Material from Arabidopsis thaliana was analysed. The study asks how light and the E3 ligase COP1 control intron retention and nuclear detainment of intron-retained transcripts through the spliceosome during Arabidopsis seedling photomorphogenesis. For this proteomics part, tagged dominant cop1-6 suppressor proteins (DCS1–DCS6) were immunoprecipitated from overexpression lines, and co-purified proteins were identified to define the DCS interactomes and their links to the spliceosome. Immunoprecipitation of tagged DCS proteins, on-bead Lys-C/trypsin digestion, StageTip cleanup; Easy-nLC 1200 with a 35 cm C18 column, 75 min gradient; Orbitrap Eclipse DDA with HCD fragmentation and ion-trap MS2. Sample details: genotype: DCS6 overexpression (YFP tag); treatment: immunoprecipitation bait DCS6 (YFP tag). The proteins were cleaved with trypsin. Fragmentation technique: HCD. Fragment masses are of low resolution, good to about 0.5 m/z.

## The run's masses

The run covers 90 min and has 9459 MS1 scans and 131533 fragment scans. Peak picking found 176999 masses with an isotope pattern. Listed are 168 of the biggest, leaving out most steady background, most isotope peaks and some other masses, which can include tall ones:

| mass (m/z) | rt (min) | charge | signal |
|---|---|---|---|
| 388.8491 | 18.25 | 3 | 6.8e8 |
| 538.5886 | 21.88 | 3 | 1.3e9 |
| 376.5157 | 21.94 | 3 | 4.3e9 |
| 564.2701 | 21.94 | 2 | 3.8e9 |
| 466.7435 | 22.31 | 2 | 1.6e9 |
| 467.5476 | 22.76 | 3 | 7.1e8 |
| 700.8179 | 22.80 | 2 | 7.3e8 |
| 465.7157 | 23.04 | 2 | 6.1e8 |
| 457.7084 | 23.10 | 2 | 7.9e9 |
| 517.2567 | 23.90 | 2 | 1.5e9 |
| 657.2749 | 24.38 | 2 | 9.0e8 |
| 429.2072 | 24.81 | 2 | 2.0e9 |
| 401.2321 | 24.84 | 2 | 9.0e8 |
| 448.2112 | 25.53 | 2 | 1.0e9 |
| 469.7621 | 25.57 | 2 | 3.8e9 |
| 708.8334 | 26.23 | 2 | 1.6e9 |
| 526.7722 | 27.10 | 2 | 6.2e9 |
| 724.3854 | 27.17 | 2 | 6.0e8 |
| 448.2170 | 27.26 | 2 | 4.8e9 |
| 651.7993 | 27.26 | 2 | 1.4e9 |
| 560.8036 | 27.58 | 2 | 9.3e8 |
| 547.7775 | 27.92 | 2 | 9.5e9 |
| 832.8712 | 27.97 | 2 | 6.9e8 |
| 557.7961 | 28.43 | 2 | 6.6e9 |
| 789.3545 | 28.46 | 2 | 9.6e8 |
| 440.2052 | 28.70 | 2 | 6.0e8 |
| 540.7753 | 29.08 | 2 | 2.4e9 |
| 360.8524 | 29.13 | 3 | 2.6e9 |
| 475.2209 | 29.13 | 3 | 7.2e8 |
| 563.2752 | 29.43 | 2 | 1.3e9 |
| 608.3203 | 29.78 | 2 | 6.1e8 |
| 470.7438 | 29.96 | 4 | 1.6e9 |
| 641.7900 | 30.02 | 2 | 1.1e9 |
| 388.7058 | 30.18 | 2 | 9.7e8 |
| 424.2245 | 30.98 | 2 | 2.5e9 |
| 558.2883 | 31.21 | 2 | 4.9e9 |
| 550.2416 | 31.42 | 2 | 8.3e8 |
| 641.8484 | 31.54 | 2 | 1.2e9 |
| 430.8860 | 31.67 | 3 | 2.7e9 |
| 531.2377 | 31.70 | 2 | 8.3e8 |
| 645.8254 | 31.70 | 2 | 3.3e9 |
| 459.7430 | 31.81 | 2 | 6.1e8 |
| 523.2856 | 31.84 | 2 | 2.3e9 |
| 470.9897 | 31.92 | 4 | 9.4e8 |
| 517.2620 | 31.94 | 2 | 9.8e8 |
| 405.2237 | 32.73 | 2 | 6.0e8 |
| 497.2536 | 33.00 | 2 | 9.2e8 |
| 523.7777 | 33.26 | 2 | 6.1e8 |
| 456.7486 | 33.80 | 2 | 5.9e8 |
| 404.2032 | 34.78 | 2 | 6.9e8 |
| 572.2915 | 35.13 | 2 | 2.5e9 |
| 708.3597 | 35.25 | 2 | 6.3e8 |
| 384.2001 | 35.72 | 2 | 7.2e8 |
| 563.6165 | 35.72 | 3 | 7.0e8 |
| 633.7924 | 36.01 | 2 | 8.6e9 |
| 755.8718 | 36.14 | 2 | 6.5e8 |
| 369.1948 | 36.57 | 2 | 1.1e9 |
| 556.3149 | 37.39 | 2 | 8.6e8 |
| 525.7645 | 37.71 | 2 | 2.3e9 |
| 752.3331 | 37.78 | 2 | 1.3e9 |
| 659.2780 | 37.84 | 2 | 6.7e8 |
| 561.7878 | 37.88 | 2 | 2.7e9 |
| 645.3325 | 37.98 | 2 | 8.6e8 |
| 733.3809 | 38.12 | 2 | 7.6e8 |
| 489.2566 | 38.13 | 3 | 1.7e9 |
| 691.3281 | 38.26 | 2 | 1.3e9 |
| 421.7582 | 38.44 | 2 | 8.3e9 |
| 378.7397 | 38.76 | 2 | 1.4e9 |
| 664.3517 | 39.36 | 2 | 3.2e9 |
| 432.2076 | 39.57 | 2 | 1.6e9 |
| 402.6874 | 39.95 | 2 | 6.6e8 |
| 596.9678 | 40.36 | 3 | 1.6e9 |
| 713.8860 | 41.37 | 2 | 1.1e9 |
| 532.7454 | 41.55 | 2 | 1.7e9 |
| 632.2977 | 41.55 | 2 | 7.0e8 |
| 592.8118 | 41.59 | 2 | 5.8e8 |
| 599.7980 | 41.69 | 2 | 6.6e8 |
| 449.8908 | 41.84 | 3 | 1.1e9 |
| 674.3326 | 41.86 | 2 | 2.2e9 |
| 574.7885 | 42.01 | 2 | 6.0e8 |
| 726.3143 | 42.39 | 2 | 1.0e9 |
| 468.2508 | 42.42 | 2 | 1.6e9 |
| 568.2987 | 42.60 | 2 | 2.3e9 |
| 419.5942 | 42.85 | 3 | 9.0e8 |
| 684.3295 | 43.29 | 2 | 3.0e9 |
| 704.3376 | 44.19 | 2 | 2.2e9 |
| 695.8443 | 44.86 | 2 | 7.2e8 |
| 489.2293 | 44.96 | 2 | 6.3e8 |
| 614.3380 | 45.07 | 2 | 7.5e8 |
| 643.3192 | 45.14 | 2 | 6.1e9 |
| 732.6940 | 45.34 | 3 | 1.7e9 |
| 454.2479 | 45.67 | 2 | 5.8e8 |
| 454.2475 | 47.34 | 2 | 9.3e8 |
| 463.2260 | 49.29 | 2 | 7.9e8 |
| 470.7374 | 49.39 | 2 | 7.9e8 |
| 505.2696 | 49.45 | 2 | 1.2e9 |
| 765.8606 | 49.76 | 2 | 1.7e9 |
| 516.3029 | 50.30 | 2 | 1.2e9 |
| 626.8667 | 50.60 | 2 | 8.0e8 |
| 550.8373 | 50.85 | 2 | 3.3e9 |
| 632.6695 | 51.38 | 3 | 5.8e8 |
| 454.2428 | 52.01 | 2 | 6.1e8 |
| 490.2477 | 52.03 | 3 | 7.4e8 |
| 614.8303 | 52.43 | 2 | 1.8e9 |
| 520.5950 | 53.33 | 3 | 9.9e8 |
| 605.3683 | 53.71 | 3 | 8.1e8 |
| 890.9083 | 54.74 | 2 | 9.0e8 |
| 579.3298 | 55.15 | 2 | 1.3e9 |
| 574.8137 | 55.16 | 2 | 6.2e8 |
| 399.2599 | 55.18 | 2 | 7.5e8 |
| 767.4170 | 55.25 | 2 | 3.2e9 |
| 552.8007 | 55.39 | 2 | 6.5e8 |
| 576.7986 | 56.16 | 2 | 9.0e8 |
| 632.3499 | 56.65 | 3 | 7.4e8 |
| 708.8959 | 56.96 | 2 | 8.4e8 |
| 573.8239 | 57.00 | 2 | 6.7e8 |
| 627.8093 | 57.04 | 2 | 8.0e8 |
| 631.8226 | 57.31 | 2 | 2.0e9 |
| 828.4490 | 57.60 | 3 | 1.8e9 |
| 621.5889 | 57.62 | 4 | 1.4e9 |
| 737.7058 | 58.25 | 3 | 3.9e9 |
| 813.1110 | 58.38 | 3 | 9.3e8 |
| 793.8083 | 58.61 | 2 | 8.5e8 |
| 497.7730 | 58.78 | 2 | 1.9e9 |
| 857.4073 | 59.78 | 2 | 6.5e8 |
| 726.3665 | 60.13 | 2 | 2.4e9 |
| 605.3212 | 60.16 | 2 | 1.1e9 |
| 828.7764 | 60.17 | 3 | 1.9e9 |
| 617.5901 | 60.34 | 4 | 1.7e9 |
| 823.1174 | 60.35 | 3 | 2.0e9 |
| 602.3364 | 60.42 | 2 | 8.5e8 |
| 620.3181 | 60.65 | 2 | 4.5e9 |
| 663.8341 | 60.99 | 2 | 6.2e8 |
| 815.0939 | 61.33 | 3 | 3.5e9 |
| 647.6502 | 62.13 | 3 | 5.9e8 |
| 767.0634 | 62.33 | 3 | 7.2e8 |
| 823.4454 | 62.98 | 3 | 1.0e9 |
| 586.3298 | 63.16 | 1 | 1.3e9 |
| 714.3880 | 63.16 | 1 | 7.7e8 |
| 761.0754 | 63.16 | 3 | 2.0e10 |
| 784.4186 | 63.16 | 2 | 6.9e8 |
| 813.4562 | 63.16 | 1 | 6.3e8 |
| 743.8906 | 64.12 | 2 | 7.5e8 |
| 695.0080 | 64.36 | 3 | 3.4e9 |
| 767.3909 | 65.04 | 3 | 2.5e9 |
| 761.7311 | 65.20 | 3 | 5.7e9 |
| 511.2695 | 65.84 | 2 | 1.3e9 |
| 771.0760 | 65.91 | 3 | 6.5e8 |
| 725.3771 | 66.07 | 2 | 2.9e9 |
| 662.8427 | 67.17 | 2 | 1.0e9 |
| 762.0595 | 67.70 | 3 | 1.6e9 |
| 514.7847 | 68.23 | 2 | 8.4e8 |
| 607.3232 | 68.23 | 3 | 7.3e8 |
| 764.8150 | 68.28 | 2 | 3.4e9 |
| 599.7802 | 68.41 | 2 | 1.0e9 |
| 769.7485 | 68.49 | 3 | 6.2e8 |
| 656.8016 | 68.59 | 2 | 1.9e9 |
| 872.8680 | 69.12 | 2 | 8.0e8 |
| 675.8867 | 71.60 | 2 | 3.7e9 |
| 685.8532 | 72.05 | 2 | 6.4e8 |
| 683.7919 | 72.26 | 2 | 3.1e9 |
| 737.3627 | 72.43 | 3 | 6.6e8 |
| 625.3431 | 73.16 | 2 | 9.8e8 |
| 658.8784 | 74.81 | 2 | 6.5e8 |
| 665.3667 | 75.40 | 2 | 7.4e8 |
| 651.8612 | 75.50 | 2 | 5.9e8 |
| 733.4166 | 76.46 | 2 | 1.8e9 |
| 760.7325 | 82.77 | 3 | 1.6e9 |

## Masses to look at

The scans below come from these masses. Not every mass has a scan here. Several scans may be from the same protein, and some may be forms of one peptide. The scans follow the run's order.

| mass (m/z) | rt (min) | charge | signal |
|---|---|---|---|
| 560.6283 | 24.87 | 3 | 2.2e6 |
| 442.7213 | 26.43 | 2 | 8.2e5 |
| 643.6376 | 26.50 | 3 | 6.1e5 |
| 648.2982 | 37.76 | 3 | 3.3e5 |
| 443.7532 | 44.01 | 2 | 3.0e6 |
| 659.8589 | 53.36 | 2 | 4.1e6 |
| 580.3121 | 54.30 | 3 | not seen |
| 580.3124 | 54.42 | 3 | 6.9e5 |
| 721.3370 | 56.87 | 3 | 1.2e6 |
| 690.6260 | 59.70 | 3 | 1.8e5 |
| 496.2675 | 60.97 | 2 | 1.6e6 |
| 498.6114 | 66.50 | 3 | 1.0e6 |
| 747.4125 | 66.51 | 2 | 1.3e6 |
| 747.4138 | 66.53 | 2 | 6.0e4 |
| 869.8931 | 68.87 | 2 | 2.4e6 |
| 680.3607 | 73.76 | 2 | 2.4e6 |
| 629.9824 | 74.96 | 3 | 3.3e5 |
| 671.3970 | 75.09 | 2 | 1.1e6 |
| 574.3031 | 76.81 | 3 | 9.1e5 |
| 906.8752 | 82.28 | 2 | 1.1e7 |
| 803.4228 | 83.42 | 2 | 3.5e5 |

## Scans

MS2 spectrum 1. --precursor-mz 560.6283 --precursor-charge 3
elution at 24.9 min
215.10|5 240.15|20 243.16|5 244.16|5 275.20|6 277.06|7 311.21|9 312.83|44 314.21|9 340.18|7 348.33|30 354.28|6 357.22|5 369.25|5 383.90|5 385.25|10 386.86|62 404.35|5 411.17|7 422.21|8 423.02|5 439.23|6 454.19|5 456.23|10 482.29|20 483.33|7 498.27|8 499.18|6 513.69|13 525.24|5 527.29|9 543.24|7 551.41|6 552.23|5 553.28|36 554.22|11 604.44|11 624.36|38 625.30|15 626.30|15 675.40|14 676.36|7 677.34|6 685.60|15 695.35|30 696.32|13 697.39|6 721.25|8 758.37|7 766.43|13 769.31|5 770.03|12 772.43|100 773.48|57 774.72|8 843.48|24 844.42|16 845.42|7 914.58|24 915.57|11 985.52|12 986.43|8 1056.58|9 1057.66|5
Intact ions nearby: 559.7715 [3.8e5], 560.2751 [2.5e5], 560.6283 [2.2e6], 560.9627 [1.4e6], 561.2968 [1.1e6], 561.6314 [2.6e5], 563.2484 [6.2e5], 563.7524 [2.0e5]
Best hit: AAAPAAGGGAAAAPAAEEKK, very strong, 99%
Protein: Large ribosomal subunit protein P1w (RPP1A, Q8LCW9)
Assignments:
275.20: y2
311.21: b4
312.83: b9++
348.33: b10++
354.28: a5
383.90: b11++
386.86: y7++
404.35: y3
482.29: a7
513.69: y18+++
604.44: y5
624.36: b9
625.30: b9 13C
675.40: y6
685.60: y16++
695.35: b10
696.32: b10 13C
758.37: b19-H2O++
766.43: b11
772.43: y7
773.48: y7 13C
843.48: y8
844.42: y8 13C
914.58: y9
915.57: y9 13C
985.52: y10
986.43: y10 13C
1056.58: y11
1057.66: y11 13C

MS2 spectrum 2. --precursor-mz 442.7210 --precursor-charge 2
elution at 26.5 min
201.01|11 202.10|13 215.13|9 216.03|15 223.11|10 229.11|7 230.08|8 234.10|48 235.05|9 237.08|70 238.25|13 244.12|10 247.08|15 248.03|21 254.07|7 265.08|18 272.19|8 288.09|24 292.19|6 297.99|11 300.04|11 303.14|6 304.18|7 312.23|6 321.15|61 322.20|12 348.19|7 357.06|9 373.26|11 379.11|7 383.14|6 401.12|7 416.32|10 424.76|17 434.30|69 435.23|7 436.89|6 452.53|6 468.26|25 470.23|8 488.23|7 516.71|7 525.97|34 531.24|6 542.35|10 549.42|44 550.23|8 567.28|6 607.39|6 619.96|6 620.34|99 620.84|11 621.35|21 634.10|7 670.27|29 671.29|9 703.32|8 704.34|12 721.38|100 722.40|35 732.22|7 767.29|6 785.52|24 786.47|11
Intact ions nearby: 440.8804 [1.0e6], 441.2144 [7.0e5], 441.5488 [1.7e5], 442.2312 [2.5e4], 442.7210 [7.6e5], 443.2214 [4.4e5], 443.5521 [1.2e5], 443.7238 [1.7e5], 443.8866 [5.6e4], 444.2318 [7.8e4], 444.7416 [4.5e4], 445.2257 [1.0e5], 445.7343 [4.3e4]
Best hit: YTADLSSK, very strong, 99%
Protein: Probable 6-phosphogluconolactonase 2 (PGL2, Q8LG70)
Assignments:
234.10: y2
237.08: a2
247.08: b2-H2O
265.08: b2
303.14: y3-H2O
304.18: y3-NH3
321.15: y3
434.30: y4
435.23: y4 13C
531.24: y5-H2O
549.42: y5
550.23: y5 13C
620.34: y6
703.32: y7-H2O
704.34: y7-NH3
721.38: y7
722.40: y7 13C

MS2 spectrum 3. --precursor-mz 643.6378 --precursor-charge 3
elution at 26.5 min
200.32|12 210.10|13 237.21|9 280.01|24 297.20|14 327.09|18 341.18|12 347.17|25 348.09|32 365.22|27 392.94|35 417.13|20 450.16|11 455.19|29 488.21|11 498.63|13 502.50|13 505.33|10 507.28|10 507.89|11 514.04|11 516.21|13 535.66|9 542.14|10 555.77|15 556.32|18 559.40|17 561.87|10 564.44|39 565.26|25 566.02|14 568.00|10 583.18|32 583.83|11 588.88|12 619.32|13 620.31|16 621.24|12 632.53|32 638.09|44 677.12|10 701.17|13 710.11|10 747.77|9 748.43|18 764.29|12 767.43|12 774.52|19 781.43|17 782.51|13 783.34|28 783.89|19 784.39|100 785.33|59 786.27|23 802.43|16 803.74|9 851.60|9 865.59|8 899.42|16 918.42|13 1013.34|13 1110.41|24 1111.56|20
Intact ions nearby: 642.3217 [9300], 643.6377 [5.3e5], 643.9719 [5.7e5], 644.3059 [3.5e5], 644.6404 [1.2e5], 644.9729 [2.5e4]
Best hit: QVHPDKNPNDPQAAHNF, very strong, 99%
Protein: DNAJ heat shock N-terminal domain-containing protein (At1g21080, F4HWD5)
Assignments:
210.10: b2-H2O
280.01: y2
347.17: b3-H2O
348.09: b3-NH3
365.22: b3
392.94: y7++
417.13: y3
488.21: y4
542.14: y5-NH3
555.77: y10++
564.44: b10-H2O++
784.39: y7
785.33: y7 13C
802.43: b7-NH3
851.60: y15++
899.42: y8
1013.34: y9
1110.41: y10
1111.56: y10 13C

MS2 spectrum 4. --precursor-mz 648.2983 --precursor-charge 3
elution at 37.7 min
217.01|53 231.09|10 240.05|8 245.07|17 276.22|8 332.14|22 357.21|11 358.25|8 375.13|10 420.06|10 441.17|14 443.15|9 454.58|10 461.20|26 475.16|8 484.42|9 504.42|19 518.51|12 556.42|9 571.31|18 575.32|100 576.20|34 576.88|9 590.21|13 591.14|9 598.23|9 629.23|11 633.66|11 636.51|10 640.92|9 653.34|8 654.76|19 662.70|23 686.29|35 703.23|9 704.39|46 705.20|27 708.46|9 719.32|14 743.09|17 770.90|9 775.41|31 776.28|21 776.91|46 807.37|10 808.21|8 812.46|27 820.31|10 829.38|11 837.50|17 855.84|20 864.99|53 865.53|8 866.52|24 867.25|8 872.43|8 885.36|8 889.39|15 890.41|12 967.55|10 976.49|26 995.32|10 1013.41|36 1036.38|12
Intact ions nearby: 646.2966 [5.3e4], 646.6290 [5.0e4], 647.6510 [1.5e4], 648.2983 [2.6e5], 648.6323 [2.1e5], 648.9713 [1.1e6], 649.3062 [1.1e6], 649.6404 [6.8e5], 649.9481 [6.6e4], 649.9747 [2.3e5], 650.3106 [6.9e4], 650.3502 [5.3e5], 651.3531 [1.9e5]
Best hit: MTNKDEFTSNAEAEVTR, very strong, 99%
Protein: DNAJ heat shock N-terminal domain-containing protein (At1g21080, F4HWD5)
Assignments:
276.22: y2
357.21: y3-H2O
375.13: y3
475.16: b4
484.42: b8++
504.42: y4
575.32: y5
576.20: y5 13C
590.21: b5
704.39: y6
705.20: y6 13C
719.32: b6
775.41: y7
855.84: y15++
866.52: b7
872.43: y8-NH3
885.36: b16++
889.39: y8
967.55: b8
976.49: y9

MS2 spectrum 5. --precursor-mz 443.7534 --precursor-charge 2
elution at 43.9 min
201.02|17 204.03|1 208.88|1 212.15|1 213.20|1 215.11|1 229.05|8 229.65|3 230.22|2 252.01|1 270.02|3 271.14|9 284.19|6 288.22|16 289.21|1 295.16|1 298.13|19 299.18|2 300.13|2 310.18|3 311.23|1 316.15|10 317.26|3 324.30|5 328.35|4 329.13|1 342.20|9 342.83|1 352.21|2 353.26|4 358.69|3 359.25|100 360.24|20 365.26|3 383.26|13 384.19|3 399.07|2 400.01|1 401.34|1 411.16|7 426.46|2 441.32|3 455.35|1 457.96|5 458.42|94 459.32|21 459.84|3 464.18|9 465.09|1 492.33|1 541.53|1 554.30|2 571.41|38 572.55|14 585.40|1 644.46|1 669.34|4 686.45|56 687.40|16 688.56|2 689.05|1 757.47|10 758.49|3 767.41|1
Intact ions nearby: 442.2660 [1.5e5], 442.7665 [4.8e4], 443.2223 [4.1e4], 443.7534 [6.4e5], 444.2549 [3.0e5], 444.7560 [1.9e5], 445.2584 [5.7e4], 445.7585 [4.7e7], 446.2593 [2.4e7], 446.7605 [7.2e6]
Best hit: EADLVALR, very strong, 99%
Protein: 2,3-bisphosphoglycerate-independent phosphoglycerate mutase 1 (PGM1, O04499)
Assignments:
201.02: b2
229.65: y4++
271.14: y2-NH3
288.22: y2
298.13: b3-H2O
316.15: b3
342.20: y3-NH3
359.25: y3
360.24: y3 13C
411.16: b4-H2O
441.32: y4-NH3
458.42: y4
459.32: y4 13C
554.30: y5-NH3
571.41: y5
572.55: y5 13C
669.34: y6-NH3
686.45: y6
687.40: y6 13C
757.47: y7
758.49: y7 13C

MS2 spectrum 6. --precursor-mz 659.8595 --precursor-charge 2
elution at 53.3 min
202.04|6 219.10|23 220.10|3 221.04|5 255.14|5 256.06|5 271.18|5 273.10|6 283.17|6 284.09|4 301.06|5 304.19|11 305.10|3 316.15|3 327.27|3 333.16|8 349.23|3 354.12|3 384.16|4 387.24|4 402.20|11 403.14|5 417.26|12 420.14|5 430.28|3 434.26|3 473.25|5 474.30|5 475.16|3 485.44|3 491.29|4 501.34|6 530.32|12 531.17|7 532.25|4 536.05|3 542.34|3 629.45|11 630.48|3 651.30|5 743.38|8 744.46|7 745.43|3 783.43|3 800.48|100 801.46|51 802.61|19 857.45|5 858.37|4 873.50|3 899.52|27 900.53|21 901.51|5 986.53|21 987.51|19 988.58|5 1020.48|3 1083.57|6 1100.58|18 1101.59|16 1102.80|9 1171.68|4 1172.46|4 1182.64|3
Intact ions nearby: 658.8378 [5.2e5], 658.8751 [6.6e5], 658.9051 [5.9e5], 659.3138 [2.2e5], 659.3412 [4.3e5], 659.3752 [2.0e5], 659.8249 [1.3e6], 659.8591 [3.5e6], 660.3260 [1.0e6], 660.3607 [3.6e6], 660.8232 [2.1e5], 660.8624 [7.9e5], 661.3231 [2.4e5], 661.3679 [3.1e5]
Best hit: FANSVGNVLIER, very strong, 99%
Protein: Coatomer subunit zeta (AT9943_LOCUS1327, A0A7G2DVM6)
Assignments:
219.10: b2
304.19: y2
316.15: b3-NH3
333.16: b3
402.20: b4-H2O
417.26: y3
420.14: b4
491.29: a5
501.34: b5-H2O
530.32: y4
629.45: y5
630.48: y5 13C
743.38: y6
783.43: y7-NH3
800.48: y7
801.46: y7 13C
899.52: y8
986.53: y9
1083.57: y10-NH3
1100.58: y10
1101.59: y10 13C
1171.68: y11

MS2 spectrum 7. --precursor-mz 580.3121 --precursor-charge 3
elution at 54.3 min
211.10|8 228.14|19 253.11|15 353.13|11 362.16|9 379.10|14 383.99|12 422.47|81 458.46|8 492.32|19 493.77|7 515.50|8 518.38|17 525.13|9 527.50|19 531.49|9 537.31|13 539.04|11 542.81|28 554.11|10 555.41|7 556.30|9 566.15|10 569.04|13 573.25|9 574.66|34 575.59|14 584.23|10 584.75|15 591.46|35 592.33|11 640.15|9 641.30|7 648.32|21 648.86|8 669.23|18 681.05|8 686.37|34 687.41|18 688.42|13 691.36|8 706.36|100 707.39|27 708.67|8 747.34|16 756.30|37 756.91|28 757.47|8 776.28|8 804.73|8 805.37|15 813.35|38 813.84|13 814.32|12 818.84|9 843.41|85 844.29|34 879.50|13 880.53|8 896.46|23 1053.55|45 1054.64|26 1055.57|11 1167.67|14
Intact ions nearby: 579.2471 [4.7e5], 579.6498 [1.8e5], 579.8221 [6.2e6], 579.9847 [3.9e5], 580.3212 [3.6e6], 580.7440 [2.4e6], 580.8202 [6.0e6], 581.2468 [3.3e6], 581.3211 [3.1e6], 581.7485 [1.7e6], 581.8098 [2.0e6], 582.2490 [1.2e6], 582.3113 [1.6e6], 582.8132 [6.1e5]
Best hit: LNTDKNPIHDVLGFR, very strong, 99%
Protein: DNA gyrase subunit B, mitochondrial (GYRBM, Q94BZ7)
Assignments:
211.10: b2-NH3
228.14: b2
362.16: y3-NH3
379.10: y3
422.47: y7++
492.32: y4
527.50: y9++
542.81: y14+++
555.41: b5-NH3
584.23: y10++
591.46: y5
592.33: y5 13C
648.32: y11++
681.05: b12++
686.37: b6
687.41: b6 13C
706.36: y6
707.39: y6 13C
756.30: y13++
813.35: y14++
843.41: y7
844.29: y7 13C
896.46: b8
1053.55: y9
1054.64: y9 13C
1167.67: y10

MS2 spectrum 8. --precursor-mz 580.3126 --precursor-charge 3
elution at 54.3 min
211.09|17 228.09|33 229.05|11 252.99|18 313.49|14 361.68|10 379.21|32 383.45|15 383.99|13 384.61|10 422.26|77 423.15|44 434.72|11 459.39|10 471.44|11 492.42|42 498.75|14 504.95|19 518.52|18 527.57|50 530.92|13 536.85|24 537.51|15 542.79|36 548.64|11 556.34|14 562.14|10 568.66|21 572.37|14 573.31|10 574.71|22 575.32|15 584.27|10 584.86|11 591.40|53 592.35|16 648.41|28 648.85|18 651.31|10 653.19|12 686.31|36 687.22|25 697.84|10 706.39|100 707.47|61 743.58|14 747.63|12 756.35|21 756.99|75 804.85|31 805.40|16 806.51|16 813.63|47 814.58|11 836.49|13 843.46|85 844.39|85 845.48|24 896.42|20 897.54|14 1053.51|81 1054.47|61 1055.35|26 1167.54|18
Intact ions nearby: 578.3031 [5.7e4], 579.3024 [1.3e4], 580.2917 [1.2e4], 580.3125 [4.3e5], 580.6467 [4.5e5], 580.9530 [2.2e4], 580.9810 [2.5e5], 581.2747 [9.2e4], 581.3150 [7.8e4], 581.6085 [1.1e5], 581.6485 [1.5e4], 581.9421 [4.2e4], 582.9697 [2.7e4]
The same precursor as scan 7 and at about the same time. Shared peaks include that scan's y9, y9++, y10, y10++, y11++, y13++, y14++ and y14+++.
Best hit: LNTDKNPIHDVLGFR, very strong, 99%
Protein: DNA gyrase subunit B, mitochondrial (GYRBM, Q94BZ7)
Assignments:
211.09: b2-NH3
228.09: b2
379.21: y3
422.26: y7++
492.42: y4
504.95: y13+++
527.57: y9++
542.79: y14+++
572.37: b5
584.27: y10++
591.40: y5
592.35: y5 13C
648.41: y11++
686.31: b6
706.39: y6
756.35: y13++
813.63: y14++
843.46: y7
896.42: b8
897.54: b8 13C
1053.51: y9
1054.47: y9 13C
1167.54: y10

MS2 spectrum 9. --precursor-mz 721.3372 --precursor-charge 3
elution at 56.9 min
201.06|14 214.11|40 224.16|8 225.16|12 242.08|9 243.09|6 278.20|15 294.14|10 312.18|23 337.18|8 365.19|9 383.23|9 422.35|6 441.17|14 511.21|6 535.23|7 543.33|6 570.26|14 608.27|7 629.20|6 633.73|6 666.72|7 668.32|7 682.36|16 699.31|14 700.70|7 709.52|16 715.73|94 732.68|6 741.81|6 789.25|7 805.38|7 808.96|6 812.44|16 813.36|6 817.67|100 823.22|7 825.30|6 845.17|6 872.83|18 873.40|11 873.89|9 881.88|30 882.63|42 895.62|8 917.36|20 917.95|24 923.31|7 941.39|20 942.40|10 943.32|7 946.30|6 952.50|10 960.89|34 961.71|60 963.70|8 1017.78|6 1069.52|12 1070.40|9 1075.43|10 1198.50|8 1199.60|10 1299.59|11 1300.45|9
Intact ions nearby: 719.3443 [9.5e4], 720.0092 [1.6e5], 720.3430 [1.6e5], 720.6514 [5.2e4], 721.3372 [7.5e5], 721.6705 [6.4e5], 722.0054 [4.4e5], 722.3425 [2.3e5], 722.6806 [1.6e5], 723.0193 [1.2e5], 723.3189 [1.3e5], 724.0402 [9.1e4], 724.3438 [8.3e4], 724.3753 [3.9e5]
Best hit: QLSAEGNYTEKELEEYMK, very strong, 99%
Protein: DNAJ heat shock N-terminal domain-containing protein (At1g21080, F4HWD5)
Assignments:
214.11: a2
224.16: b2-H2O
225.16: b2-NH3
242.08: b2
278.20: y2
312.18: b3-NH3
383.23: b4-NH3
441.17: y3
511.21: b5-H2O
535.23: y8++
570.26: y4
682.36: b7-H2O
699.31: y5
715.73: parent-H2O+++
812.44: y6
813.36: y6 13C
817.67: y13++
881.88: y14++
917.36: y15++
941.39: y7
942.40: y7 13C
960.89: y16++
1069.52: y8
1070.40: y8 13C
1075.43: b10-H2O
1198.50: y9
1299.59: y10
1300.45: y10 13C

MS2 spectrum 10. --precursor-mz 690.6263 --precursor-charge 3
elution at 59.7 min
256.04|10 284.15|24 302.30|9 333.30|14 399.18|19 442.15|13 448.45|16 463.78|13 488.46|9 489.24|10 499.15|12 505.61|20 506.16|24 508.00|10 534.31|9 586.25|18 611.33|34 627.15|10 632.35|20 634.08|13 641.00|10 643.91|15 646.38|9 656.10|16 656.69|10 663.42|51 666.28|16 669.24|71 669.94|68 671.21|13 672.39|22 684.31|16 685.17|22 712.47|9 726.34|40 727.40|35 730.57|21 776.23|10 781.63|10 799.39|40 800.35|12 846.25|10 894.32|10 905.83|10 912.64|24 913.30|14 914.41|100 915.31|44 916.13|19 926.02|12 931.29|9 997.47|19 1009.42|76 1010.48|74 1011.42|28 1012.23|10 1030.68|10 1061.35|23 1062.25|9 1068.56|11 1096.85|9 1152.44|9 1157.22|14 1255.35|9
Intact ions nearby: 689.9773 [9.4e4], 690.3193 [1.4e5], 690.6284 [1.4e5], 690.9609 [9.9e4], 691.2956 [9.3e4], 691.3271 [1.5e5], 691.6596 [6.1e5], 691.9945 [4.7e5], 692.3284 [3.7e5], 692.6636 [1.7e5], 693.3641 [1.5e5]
Best hit: SRDEPVDDM(+15.99)PWDYWSR, very strong, 99%
Protein: Probable starch synthase 4, chloroplastic/amyloplastic (SS4, Q0WVX5)
Assignments:
611.33: y4
684.31: b6
726.34: y5
730.57: b12++
799.39: b7
800.35: b7 13C
914.41: b8
915.31: b8 13C
1009.42: y7
1061.35: b9
1062.25: b9 13C

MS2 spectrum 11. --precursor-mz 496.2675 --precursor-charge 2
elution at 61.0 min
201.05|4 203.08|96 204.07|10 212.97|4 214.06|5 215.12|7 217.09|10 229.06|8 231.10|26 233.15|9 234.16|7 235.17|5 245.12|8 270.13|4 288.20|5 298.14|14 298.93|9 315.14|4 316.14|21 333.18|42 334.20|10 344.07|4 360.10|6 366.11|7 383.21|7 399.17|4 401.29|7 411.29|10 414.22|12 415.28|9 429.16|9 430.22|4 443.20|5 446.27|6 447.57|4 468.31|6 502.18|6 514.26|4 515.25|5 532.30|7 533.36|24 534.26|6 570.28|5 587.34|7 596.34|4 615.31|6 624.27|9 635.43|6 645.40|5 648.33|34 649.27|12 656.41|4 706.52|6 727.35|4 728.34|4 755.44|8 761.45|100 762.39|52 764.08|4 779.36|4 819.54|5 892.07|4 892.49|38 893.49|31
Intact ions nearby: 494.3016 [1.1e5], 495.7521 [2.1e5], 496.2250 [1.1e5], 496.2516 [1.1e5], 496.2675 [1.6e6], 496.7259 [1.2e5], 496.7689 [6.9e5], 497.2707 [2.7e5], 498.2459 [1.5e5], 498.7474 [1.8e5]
Best hit: VMIDSLWK, very strong, 99%
Protein: DNAJ heat shock N-terminal domain-containing protein (At1g21080, F4HWD5)
Assignments:
203.08: a2
231.10: b2
316.14: a3 or y2-NH3
333.18: y2
429.16: y3-NH3
446.27: y3
515.25: y4-H2O
533.36: y4
534.26: y4 13C
648.33: y5
649.27: y5 13C
761.45: y6
762.39: y6 13C
892.49: y7

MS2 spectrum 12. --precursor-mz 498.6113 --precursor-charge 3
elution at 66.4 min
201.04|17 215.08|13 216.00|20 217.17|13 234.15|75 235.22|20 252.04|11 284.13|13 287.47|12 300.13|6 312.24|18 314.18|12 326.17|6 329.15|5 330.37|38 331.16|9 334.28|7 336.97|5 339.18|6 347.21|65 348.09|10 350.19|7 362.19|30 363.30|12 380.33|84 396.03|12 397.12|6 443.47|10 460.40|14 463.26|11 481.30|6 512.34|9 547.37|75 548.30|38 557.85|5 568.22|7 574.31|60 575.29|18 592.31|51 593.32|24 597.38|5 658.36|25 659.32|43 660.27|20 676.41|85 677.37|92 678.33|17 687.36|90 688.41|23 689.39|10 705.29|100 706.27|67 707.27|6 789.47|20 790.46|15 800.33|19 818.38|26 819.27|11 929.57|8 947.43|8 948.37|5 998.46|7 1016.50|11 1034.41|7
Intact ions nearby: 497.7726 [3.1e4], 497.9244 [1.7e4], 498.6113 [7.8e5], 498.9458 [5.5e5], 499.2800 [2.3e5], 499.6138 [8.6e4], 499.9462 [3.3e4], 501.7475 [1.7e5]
Best hit: ELHPDILESIISK, very strong, 99%
Protein: DNA gyrase subunit B, mitochondrial (GYRBM, Q94BZ7)
Assignments:
215.08: a2
234.15: y2
329.15: y3-H2O
339.18: y6++
347.21: y3
362.19: b3-H2O
380.33: b3
460.40: y4
547.37: y5
557.85: y10++
574.31: b10++ or b5-H2O
592.31: b5
593.32: b5 13C
658.36: y6-H2O
676.41: y6
687.36: b6-H2O
688.41: b6-H2O 13C
705.29: b6
789.47: y7
818.38: b7
819.27: b7 13C
947.43: b8
948.37: b8 13C
1016.50: b9-H2O
1034.41: b9

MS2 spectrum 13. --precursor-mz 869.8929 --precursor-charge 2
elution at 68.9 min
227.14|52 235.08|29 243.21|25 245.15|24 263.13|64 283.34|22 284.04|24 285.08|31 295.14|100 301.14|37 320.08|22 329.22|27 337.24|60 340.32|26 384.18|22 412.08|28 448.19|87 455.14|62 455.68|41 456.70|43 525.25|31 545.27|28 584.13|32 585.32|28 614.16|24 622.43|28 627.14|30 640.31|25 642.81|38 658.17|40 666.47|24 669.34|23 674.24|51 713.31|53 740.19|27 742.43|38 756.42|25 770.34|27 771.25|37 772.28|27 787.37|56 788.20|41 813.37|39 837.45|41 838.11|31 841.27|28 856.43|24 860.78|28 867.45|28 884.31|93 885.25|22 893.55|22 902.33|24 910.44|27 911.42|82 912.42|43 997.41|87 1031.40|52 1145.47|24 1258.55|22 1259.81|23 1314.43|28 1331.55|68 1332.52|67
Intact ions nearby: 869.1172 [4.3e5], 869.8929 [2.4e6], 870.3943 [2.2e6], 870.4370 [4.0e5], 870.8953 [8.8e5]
Best hit: FDGQPELDEEGNILY, very strong, 99%
Protein: Uncharacterized protein At5g03900, chloroplastic (At5g03900, Q8GW20)
Assignments:
235.08: a2
245.15: b2-H2O
263.13: b2
295.14: y2
320.08: b3
448.19: b4
545.27: b5
674.24: b6
770.34: b7-NH3
787.37: b7
837.45: y7
860.78: parent-H2O++
902.33: b8
1031.40: b9
1314.43: b12-NH3
1331.55: b12
1332.52: b12 13C

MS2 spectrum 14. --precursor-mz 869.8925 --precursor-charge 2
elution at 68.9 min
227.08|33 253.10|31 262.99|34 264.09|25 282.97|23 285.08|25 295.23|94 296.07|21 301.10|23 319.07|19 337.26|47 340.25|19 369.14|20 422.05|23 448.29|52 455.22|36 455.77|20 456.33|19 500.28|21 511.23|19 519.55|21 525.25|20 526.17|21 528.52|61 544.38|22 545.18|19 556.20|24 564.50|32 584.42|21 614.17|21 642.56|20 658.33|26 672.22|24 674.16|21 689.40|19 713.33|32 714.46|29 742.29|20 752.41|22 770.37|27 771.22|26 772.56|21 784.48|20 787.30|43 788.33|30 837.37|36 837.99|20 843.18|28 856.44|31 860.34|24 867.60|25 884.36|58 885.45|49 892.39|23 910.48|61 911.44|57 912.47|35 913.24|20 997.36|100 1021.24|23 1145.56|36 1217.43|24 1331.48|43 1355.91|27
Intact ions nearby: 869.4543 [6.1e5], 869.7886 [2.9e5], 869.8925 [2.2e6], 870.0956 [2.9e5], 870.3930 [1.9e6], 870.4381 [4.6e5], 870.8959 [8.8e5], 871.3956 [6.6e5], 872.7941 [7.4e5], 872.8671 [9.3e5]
The same precursor as scan 13 and at about the same time. The peaks in common include that scan's b2, b4, b5, b6, b7, b12, y2 and y7.
Best hit: FDGQPELDEEGNILY, very strong, 99%
Protein: Uncharacterized protein At5g03900, chloroplastic (At5g03900, Q8GW20)
Assignments:
262.99: b2
295.23: y2
448.29: b4
545.18: b5
674.16: b6
770.37: b7-NH3
787.30: b7
837.37: y7
884.36: b8-H2O
1217.43: b11
1331.48: b12

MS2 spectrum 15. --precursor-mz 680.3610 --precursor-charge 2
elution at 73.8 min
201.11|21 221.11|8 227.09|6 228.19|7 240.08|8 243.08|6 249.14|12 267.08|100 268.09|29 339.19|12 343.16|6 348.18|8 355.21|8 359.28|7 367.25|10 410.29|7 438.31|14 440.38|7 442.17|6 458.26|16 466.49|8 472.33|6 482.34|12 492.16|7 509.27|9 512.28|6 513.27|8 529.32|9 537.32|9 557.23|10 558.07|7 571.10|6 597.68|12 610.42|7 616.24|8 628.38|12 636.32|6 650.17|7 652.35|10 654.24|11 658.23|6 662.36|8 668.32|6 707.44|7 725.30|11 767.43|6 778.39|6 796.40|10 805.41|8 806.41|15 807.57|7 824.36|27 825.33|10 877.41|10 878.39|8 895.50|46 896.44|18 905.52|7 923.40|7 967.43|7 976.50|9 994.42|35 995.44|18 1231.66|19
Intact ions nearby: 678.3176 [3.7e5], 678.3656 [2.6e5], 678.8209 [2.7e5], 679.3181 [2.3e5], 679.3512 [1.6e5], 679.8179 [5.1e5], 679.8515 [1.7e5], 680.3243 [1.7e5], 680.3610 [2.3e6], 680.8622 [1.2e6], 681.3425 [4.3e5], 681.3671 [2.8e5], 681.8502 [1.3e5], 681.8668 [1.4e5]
Best hit: AVGPIVDGDAVVTF, very strong, 99%
Protein: 2,3-bisphosphoglycerate-independent phosphoglycerate mutase 1 (PGM1, O04499) (or a close relative)
Assignments:
228.19: b3
249.14: y2-H2O
267.08: y2
348.18: y3-H2O
410.29: a5
438.31: b5
509.27: a6
537.32: b6
652.35: b7
796.40: a9
805.41: y8-H2O
806.41: b9-H2O
807.57: b9-H2O 13C
824.36: b9
825.33: b9 13C
877.41: b10-H2O
895.50: b10
896.44: b10 13C
976.50: b11-H2O
994.42: b11
995.44: b11 13C

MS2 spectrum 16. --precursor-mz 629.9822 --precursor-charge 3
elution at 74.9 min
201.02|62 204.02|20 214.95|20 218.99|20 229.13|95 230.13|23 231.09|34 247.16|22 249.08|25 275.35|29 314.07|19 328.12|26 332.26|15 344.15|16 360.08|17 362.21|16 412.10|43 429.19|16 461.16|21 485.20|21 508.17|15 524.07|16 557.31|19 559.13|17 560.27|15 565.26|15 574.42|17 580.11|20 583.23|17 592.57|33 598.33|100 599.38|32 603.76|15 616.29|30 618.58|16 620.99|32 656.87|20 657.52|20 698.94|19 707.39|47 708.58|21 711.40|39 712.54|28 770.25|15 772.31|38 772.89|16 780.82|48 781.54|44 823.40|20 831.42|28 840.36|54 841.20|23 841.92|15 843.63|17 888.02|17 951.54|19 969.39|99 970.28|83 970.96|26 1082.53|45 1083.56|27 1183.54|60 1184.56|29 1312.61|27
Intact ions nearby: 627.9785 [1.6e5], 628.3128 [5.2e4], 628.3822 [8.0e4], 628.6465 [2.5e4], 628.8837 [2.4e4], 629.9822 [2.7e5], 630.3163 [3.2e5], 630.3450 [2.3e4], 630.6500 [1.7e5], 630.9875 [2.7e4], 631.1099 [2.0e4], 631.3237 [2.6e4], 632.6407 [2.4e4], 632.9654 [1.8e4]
Best hit: LDVFTETIEELGEHAGK, very strong, 99%
Protein: UPF0496 protein At2g18630 (At2g18630, Q56XQ0)
Assignments:
201.02: a2
204.02: y2
229.13: b2
328.12: b3
412.10: y4
485.20: y9++
583.23: y11-H2O++
592.57: y11++ or y16+++
598.33: y6
599.38: y6 13C
656.87: y12++
707.39: y13++
711.40: y7
780.82: y14++
823.40: y8-NH3
840.36: y8
841.20: y8 13C
888.02: y16++
969.39: y9
1082.53: y10
1083.56: y10 13C
1183.54: y11
1184.56: y11 13C
1312.61: y12

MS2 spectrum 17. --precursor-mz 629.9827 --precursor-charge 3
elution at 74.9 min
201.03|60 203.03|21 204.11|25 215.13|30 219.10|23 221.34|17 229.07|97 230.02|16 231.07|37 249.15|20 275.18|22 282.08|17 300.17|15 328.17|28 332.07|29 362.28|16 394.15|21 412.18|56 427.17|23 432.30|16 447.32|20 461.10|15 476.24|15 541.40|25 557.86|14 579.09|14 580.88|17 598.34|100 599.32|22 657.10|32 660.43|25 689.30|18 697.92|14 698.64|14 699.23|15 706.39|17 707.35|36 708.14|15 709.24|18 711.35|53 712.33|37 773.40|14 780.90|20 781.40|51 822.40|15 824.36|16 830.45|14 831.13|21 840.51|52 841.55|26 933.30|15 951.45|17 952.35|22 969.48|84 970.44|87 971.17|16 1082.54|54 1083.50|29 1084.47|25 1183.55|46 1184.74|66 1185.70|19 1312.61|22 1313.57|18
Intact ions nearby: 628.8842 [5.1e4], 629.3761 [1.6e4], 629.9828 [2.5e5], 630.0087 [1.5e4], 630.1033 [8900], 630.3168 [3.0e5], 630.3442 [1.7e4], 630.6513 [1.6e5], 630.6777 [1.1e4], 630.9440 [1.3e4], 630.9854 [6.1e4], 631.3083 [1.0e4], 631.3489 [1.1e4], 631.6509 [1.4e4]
Same precursor as scan 16 and at about the same time. Shared peaks include that scan's y8, y9, y10, y11, y12, y12++, y13++ and y14++.
Best hit: LDVFTETIEELGEHAGK, very strong, 99%
Protein: UPF0496 protein At2g18630 (At2g18630, Q56XQ0)
Assignments:
201.03: a2
204.11: y2
229.07: b2
275.18: y3
300.17: a3
328.17: b3
412.18: y4
476.24: y9-H2O++
541.40: y5
598.34: y6
599.32: y6 13C
657.10: y12++
707.35: y13++
711.35: y7
780.90: y14++
830.45: y15++
840.51: y8
841.55: y8 13C
951.45: y9-H2O
969.48: y9
1082.54: y10
1083.50: y10 13C
1183.55: y11
1312.61: y12
1313.57: y12 13C

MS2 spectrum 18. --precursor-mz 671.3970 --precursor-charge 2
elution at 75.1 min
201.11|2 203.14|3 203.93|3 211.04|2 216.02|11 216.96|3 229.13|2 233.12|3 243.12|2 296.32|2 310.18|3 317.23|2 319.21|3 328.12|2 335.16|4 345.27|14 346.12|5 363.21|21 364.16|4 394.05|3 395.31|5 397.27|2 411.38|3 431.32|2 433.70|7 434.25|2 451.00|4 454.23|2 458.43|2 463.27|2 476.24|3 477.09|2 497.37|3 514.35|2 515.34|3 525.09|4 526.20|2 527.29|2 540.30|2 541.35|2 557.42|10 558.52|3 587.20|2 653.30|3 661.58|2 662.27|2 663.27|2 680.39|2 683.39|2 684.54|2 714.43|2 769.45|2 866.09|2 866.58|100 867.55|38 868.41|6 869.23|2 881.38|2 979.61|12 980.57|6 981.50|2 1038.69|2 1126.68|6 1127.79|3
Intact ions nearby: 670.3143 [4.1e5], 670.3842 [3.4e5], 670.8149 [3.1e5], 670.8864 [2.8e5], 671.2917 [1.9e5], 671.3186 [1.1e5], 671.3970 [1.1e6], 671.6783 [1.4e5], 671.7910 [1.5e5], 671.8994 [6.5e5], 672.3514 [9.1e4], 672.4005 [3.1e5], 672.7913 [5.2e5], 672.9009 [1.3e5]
Best hit: NTFLPVLPALTR, strong, 90%
Protein: Gls protein (DUF810) (At2g20010, Q9SL80)
Assignments:
216.02: b2
335.16: a3
345.27: b3-H2O
363.21: b3
364.16: b3 13C
476.24: b4
540.30: y5-NH3
557.42: y5
558.52: y5 13C
866.58: y8
867.55: y8 13C
979.61: y9
980.57: y9 13C
1038.69: a10
1126.68: y10
1127.79: y10 13C

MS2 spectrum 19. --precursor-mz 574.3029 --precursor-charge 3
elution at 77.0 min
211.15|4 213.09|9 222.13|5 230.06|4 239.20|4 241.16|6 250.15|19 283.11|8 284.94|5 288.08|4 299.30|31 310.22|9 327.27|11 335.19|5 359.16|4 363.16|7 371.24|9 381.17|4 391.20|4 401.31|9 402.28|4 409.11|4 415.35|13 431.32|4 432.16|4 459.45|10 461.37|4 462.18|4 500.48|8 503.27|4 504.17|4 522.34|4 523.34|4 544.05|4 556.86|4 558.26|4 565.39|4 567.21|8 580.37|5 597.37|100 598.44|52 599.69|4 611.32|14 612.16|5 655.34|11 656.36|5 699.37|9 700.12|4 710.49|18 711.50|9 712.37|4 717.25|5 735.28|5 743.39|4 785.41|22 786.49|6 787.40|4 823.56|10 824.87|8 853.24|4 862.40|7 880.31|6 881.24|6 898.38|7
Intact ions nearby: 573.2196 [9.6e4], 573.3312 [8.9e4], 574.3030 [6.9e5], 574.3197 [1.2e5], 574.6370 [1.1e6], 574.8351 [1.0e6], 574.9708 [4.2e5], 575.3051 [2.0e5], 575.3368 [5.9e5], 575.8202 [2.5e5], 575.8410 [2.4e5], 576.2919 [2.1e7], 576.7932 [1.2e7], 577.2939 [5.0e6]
Best hit: SAMNDESYILPVLLR, very strong, 99%
Protein: Uncharacterized protein At5g03900, chloroplastic (At5g03900, Q8GW20)
Assignments:
299.30: y5++
401.31: y3
402.28: y3 13C
500.48: y4
580.37: y5-NH3
597.37: y5
598.44: y5 13C
611.32: b11++
710.49: y6
711.50: y6 13C
735.28: b7
823.56: y7
880.31: b8-H2O
898.38: b8

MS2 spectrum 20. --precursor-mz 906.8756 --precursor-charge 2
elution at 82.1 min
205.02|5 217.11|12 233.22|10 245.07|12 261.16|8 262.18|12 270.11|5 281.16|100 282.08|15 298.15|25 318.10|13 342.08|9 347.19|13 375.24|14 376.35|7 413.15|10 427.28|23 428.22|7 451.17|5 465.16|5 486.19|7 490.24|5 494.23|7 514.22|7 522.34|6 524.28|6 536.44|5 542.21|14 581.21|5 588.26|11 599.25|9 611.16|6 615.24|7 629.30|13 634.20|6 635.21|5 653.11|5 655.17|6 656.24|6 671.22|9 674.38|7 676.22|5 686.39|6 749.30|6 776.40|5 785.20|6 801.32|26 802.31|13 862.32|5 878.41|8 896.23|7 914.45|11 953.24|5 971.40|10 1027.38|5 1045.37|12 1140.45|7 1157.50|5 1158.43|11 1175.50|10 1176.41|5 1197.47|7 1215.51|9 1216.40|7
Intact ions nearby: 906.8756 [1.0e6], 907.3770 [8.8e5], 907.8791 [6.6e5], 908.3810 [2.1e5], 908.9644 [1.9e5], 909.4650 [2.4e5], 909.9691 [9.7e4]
Best hit: DEPAEESDGDLGFGLFD, very strong, 99%
Protein: Large ribosomal subunit protein P1w (RPP1A, Q8LCW9) (or a close relative)
Assignments:
217.11: a2
245.07: b2
281.16: y2
342.08: b3
413.15: b4
451.17: y4
514.22: a5
524.28: b5-H2O
542.21: b5
581.21: y5-NH3
655.17: y6
671.22: b6
1027.38: b10-H2O
1045.37: b10
1140.45: b11-H2O
1158.43: b11
1197.47: b12-H2O
1215.51: b12
1216.40: b12 13C

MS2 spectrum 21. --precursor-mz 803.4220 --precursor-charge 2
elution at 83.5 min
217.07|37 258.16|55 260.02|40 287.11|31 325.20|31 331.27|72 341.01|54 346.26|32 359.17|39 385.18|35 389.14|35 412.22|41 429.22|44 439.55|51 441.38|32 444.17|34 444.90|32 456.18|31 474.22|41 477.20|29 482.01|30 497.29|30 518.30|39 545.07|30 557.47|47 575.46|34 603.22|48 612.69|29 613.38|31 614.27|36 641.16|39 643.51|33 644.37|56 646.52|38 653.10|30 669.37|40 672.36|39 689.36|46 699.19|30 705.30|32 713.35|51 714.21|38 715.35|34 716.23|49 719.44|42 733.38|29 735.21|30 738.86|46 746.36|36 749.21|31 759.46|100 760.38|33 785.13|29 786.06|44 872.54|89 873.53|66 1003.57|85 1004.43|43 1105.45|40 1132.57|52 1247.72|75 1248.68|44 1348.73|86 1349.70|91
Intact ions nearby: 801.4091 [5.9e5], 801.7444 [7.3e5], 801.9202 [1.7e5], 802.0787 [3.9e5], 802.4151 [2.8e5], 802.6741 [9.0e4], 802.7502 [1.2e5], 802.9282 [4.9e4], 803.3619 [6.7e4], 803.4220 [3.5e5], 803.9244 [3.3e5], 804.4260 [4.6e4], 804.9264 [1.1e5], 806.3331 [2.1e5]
Best hit: SGITDEMLDSLIALK, very strong, 99%
Protein: Small ribosomal subunit protein uS9m (RPS9M, Q8L6Z4)
Assignments:
258.16: b3
331.27: y3
359.17: b4
444.17: y4
456.18: b5-H2O
474.22: b5
557.47: y5
603.22: b6
644.37: y6
759.46: y7
760.38: y7 13C
872.54: y8
1003.57: y9
1004.43: y9 13C
1132.57: y10
1247.72: y11
1248.68: y11 13C
1348.73: y12
1349.70: y12 13C

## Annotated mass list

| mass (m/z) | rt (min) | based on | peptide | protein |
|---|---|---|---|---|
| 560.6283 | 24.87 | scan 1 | AAAPAAGGGAAAAPAAEEKK | RPP1A |
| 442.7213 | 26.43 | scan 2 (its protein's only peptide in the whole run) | YTADLSSK | PGL2 (rests on one peptide) |
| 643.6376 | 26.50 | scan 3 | QVHPDKNPNDPQAAHNF | DNAJ heat shock N-terminal domain-containing protein (F4HWD5) |
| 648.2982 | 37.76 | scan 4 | MTNKDEFTSNAEAEVTR | DNAJ heat shock N-terminal domain-containing protein (F4HWD5) |
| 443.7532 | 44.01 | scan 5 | EADLVALR | PGM1 |
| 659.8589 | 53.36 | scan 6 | FANSVGNVLIER | Coatomer subunit zeta (A0A7G2DVM6) |
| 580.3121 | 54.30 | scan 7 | LNTDKNPIHDVLGFR | GYRBM |
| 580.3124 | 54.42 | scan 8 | LNTDKNPIHDVLGFR | GYRBM |
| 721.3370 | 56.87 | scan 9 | QLSAEGNYTEKELEEYMK | DNAJ heat shock N-terminal domain-containing protein (F4HWD5) |
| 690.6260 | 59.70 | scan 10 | SRDEPVDDM(+15.99)PWDYWSR | SS4 |
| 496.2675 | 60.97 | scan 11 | VMIDSLWK | DNAJ heat shock N-terminal domain-containing protein (F4HWD5) |
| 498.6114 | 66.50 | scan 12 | ELHPDILESIISK | GYRBM |
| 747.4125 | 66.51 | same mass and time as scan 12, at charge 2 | ELHPDILESIISK | GYRBM |
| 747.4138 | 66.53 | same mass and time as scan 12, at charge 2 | ELHPDILESIISK | GYRBM |
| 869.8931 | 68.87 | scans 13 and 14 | FDGQPELDEEGNILY | At5g03900 |
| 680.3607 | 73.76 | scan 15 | AVGPIVDGDAVVTF | PGM1 (or a close relative) |
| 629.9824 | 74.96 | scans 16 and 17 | LDVFTETIEELGEHAGK | At2g18630 |
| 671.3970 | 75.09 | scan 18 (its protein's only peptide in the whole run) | NTFLPVLPALTR | Gls protein (DUF810) (Q9SL80) (rests on one peptide) |
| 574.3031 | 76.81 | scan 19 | SAMNDESYILPVLLR | At5g03900 |
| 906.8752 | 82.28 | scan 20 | DEPAEESDGDLGFGLFD | RPP1A (or a close relative) |
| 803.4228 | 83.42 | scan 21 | SGITDEMLDSLIALK | RPS9M |

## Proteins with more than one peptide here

- Scans 1 and 20: 2 peptides of Large ribosomal subunit protein P1w (RPP1A, Q8LCW9). These scans cover residues 75-94 and 96-112 of its 112 residues. 1 of the peptides could also come from a close relative.
- Scans 3, 4, 9 and 11: 4 peptides of DNAJ heat shock N-terminal domain-containing protein (At1g21080, F4HWD5). These scans cover residues 32-48, 151-167, 239-256 and 261-268 of its 400 residues.
- Scans 5 and 15: 2 peptides of 2,3-bisphosphoglycerate-independent phosphoglycerate mutase 1 (PGM1, O04499). These scans cover residues 184-191 and 269-282 of its 557 residues. 1 of the peptides could also come from a close relative.
- Scans 7, 8 and 12: 2 peptides of DNA gyrase subunit B, mitochondrial (GYRBM, Q94BZ7). These scans cover residues 324-338 and 457-469 of its 732 residues.
- Scans 13, 14 and 19: 2 peptides of Uncharacterized protein At5g03900, chloroplastic (At5g03900, Q8GW20). These scans cover residues 308-337 of its 523 residues.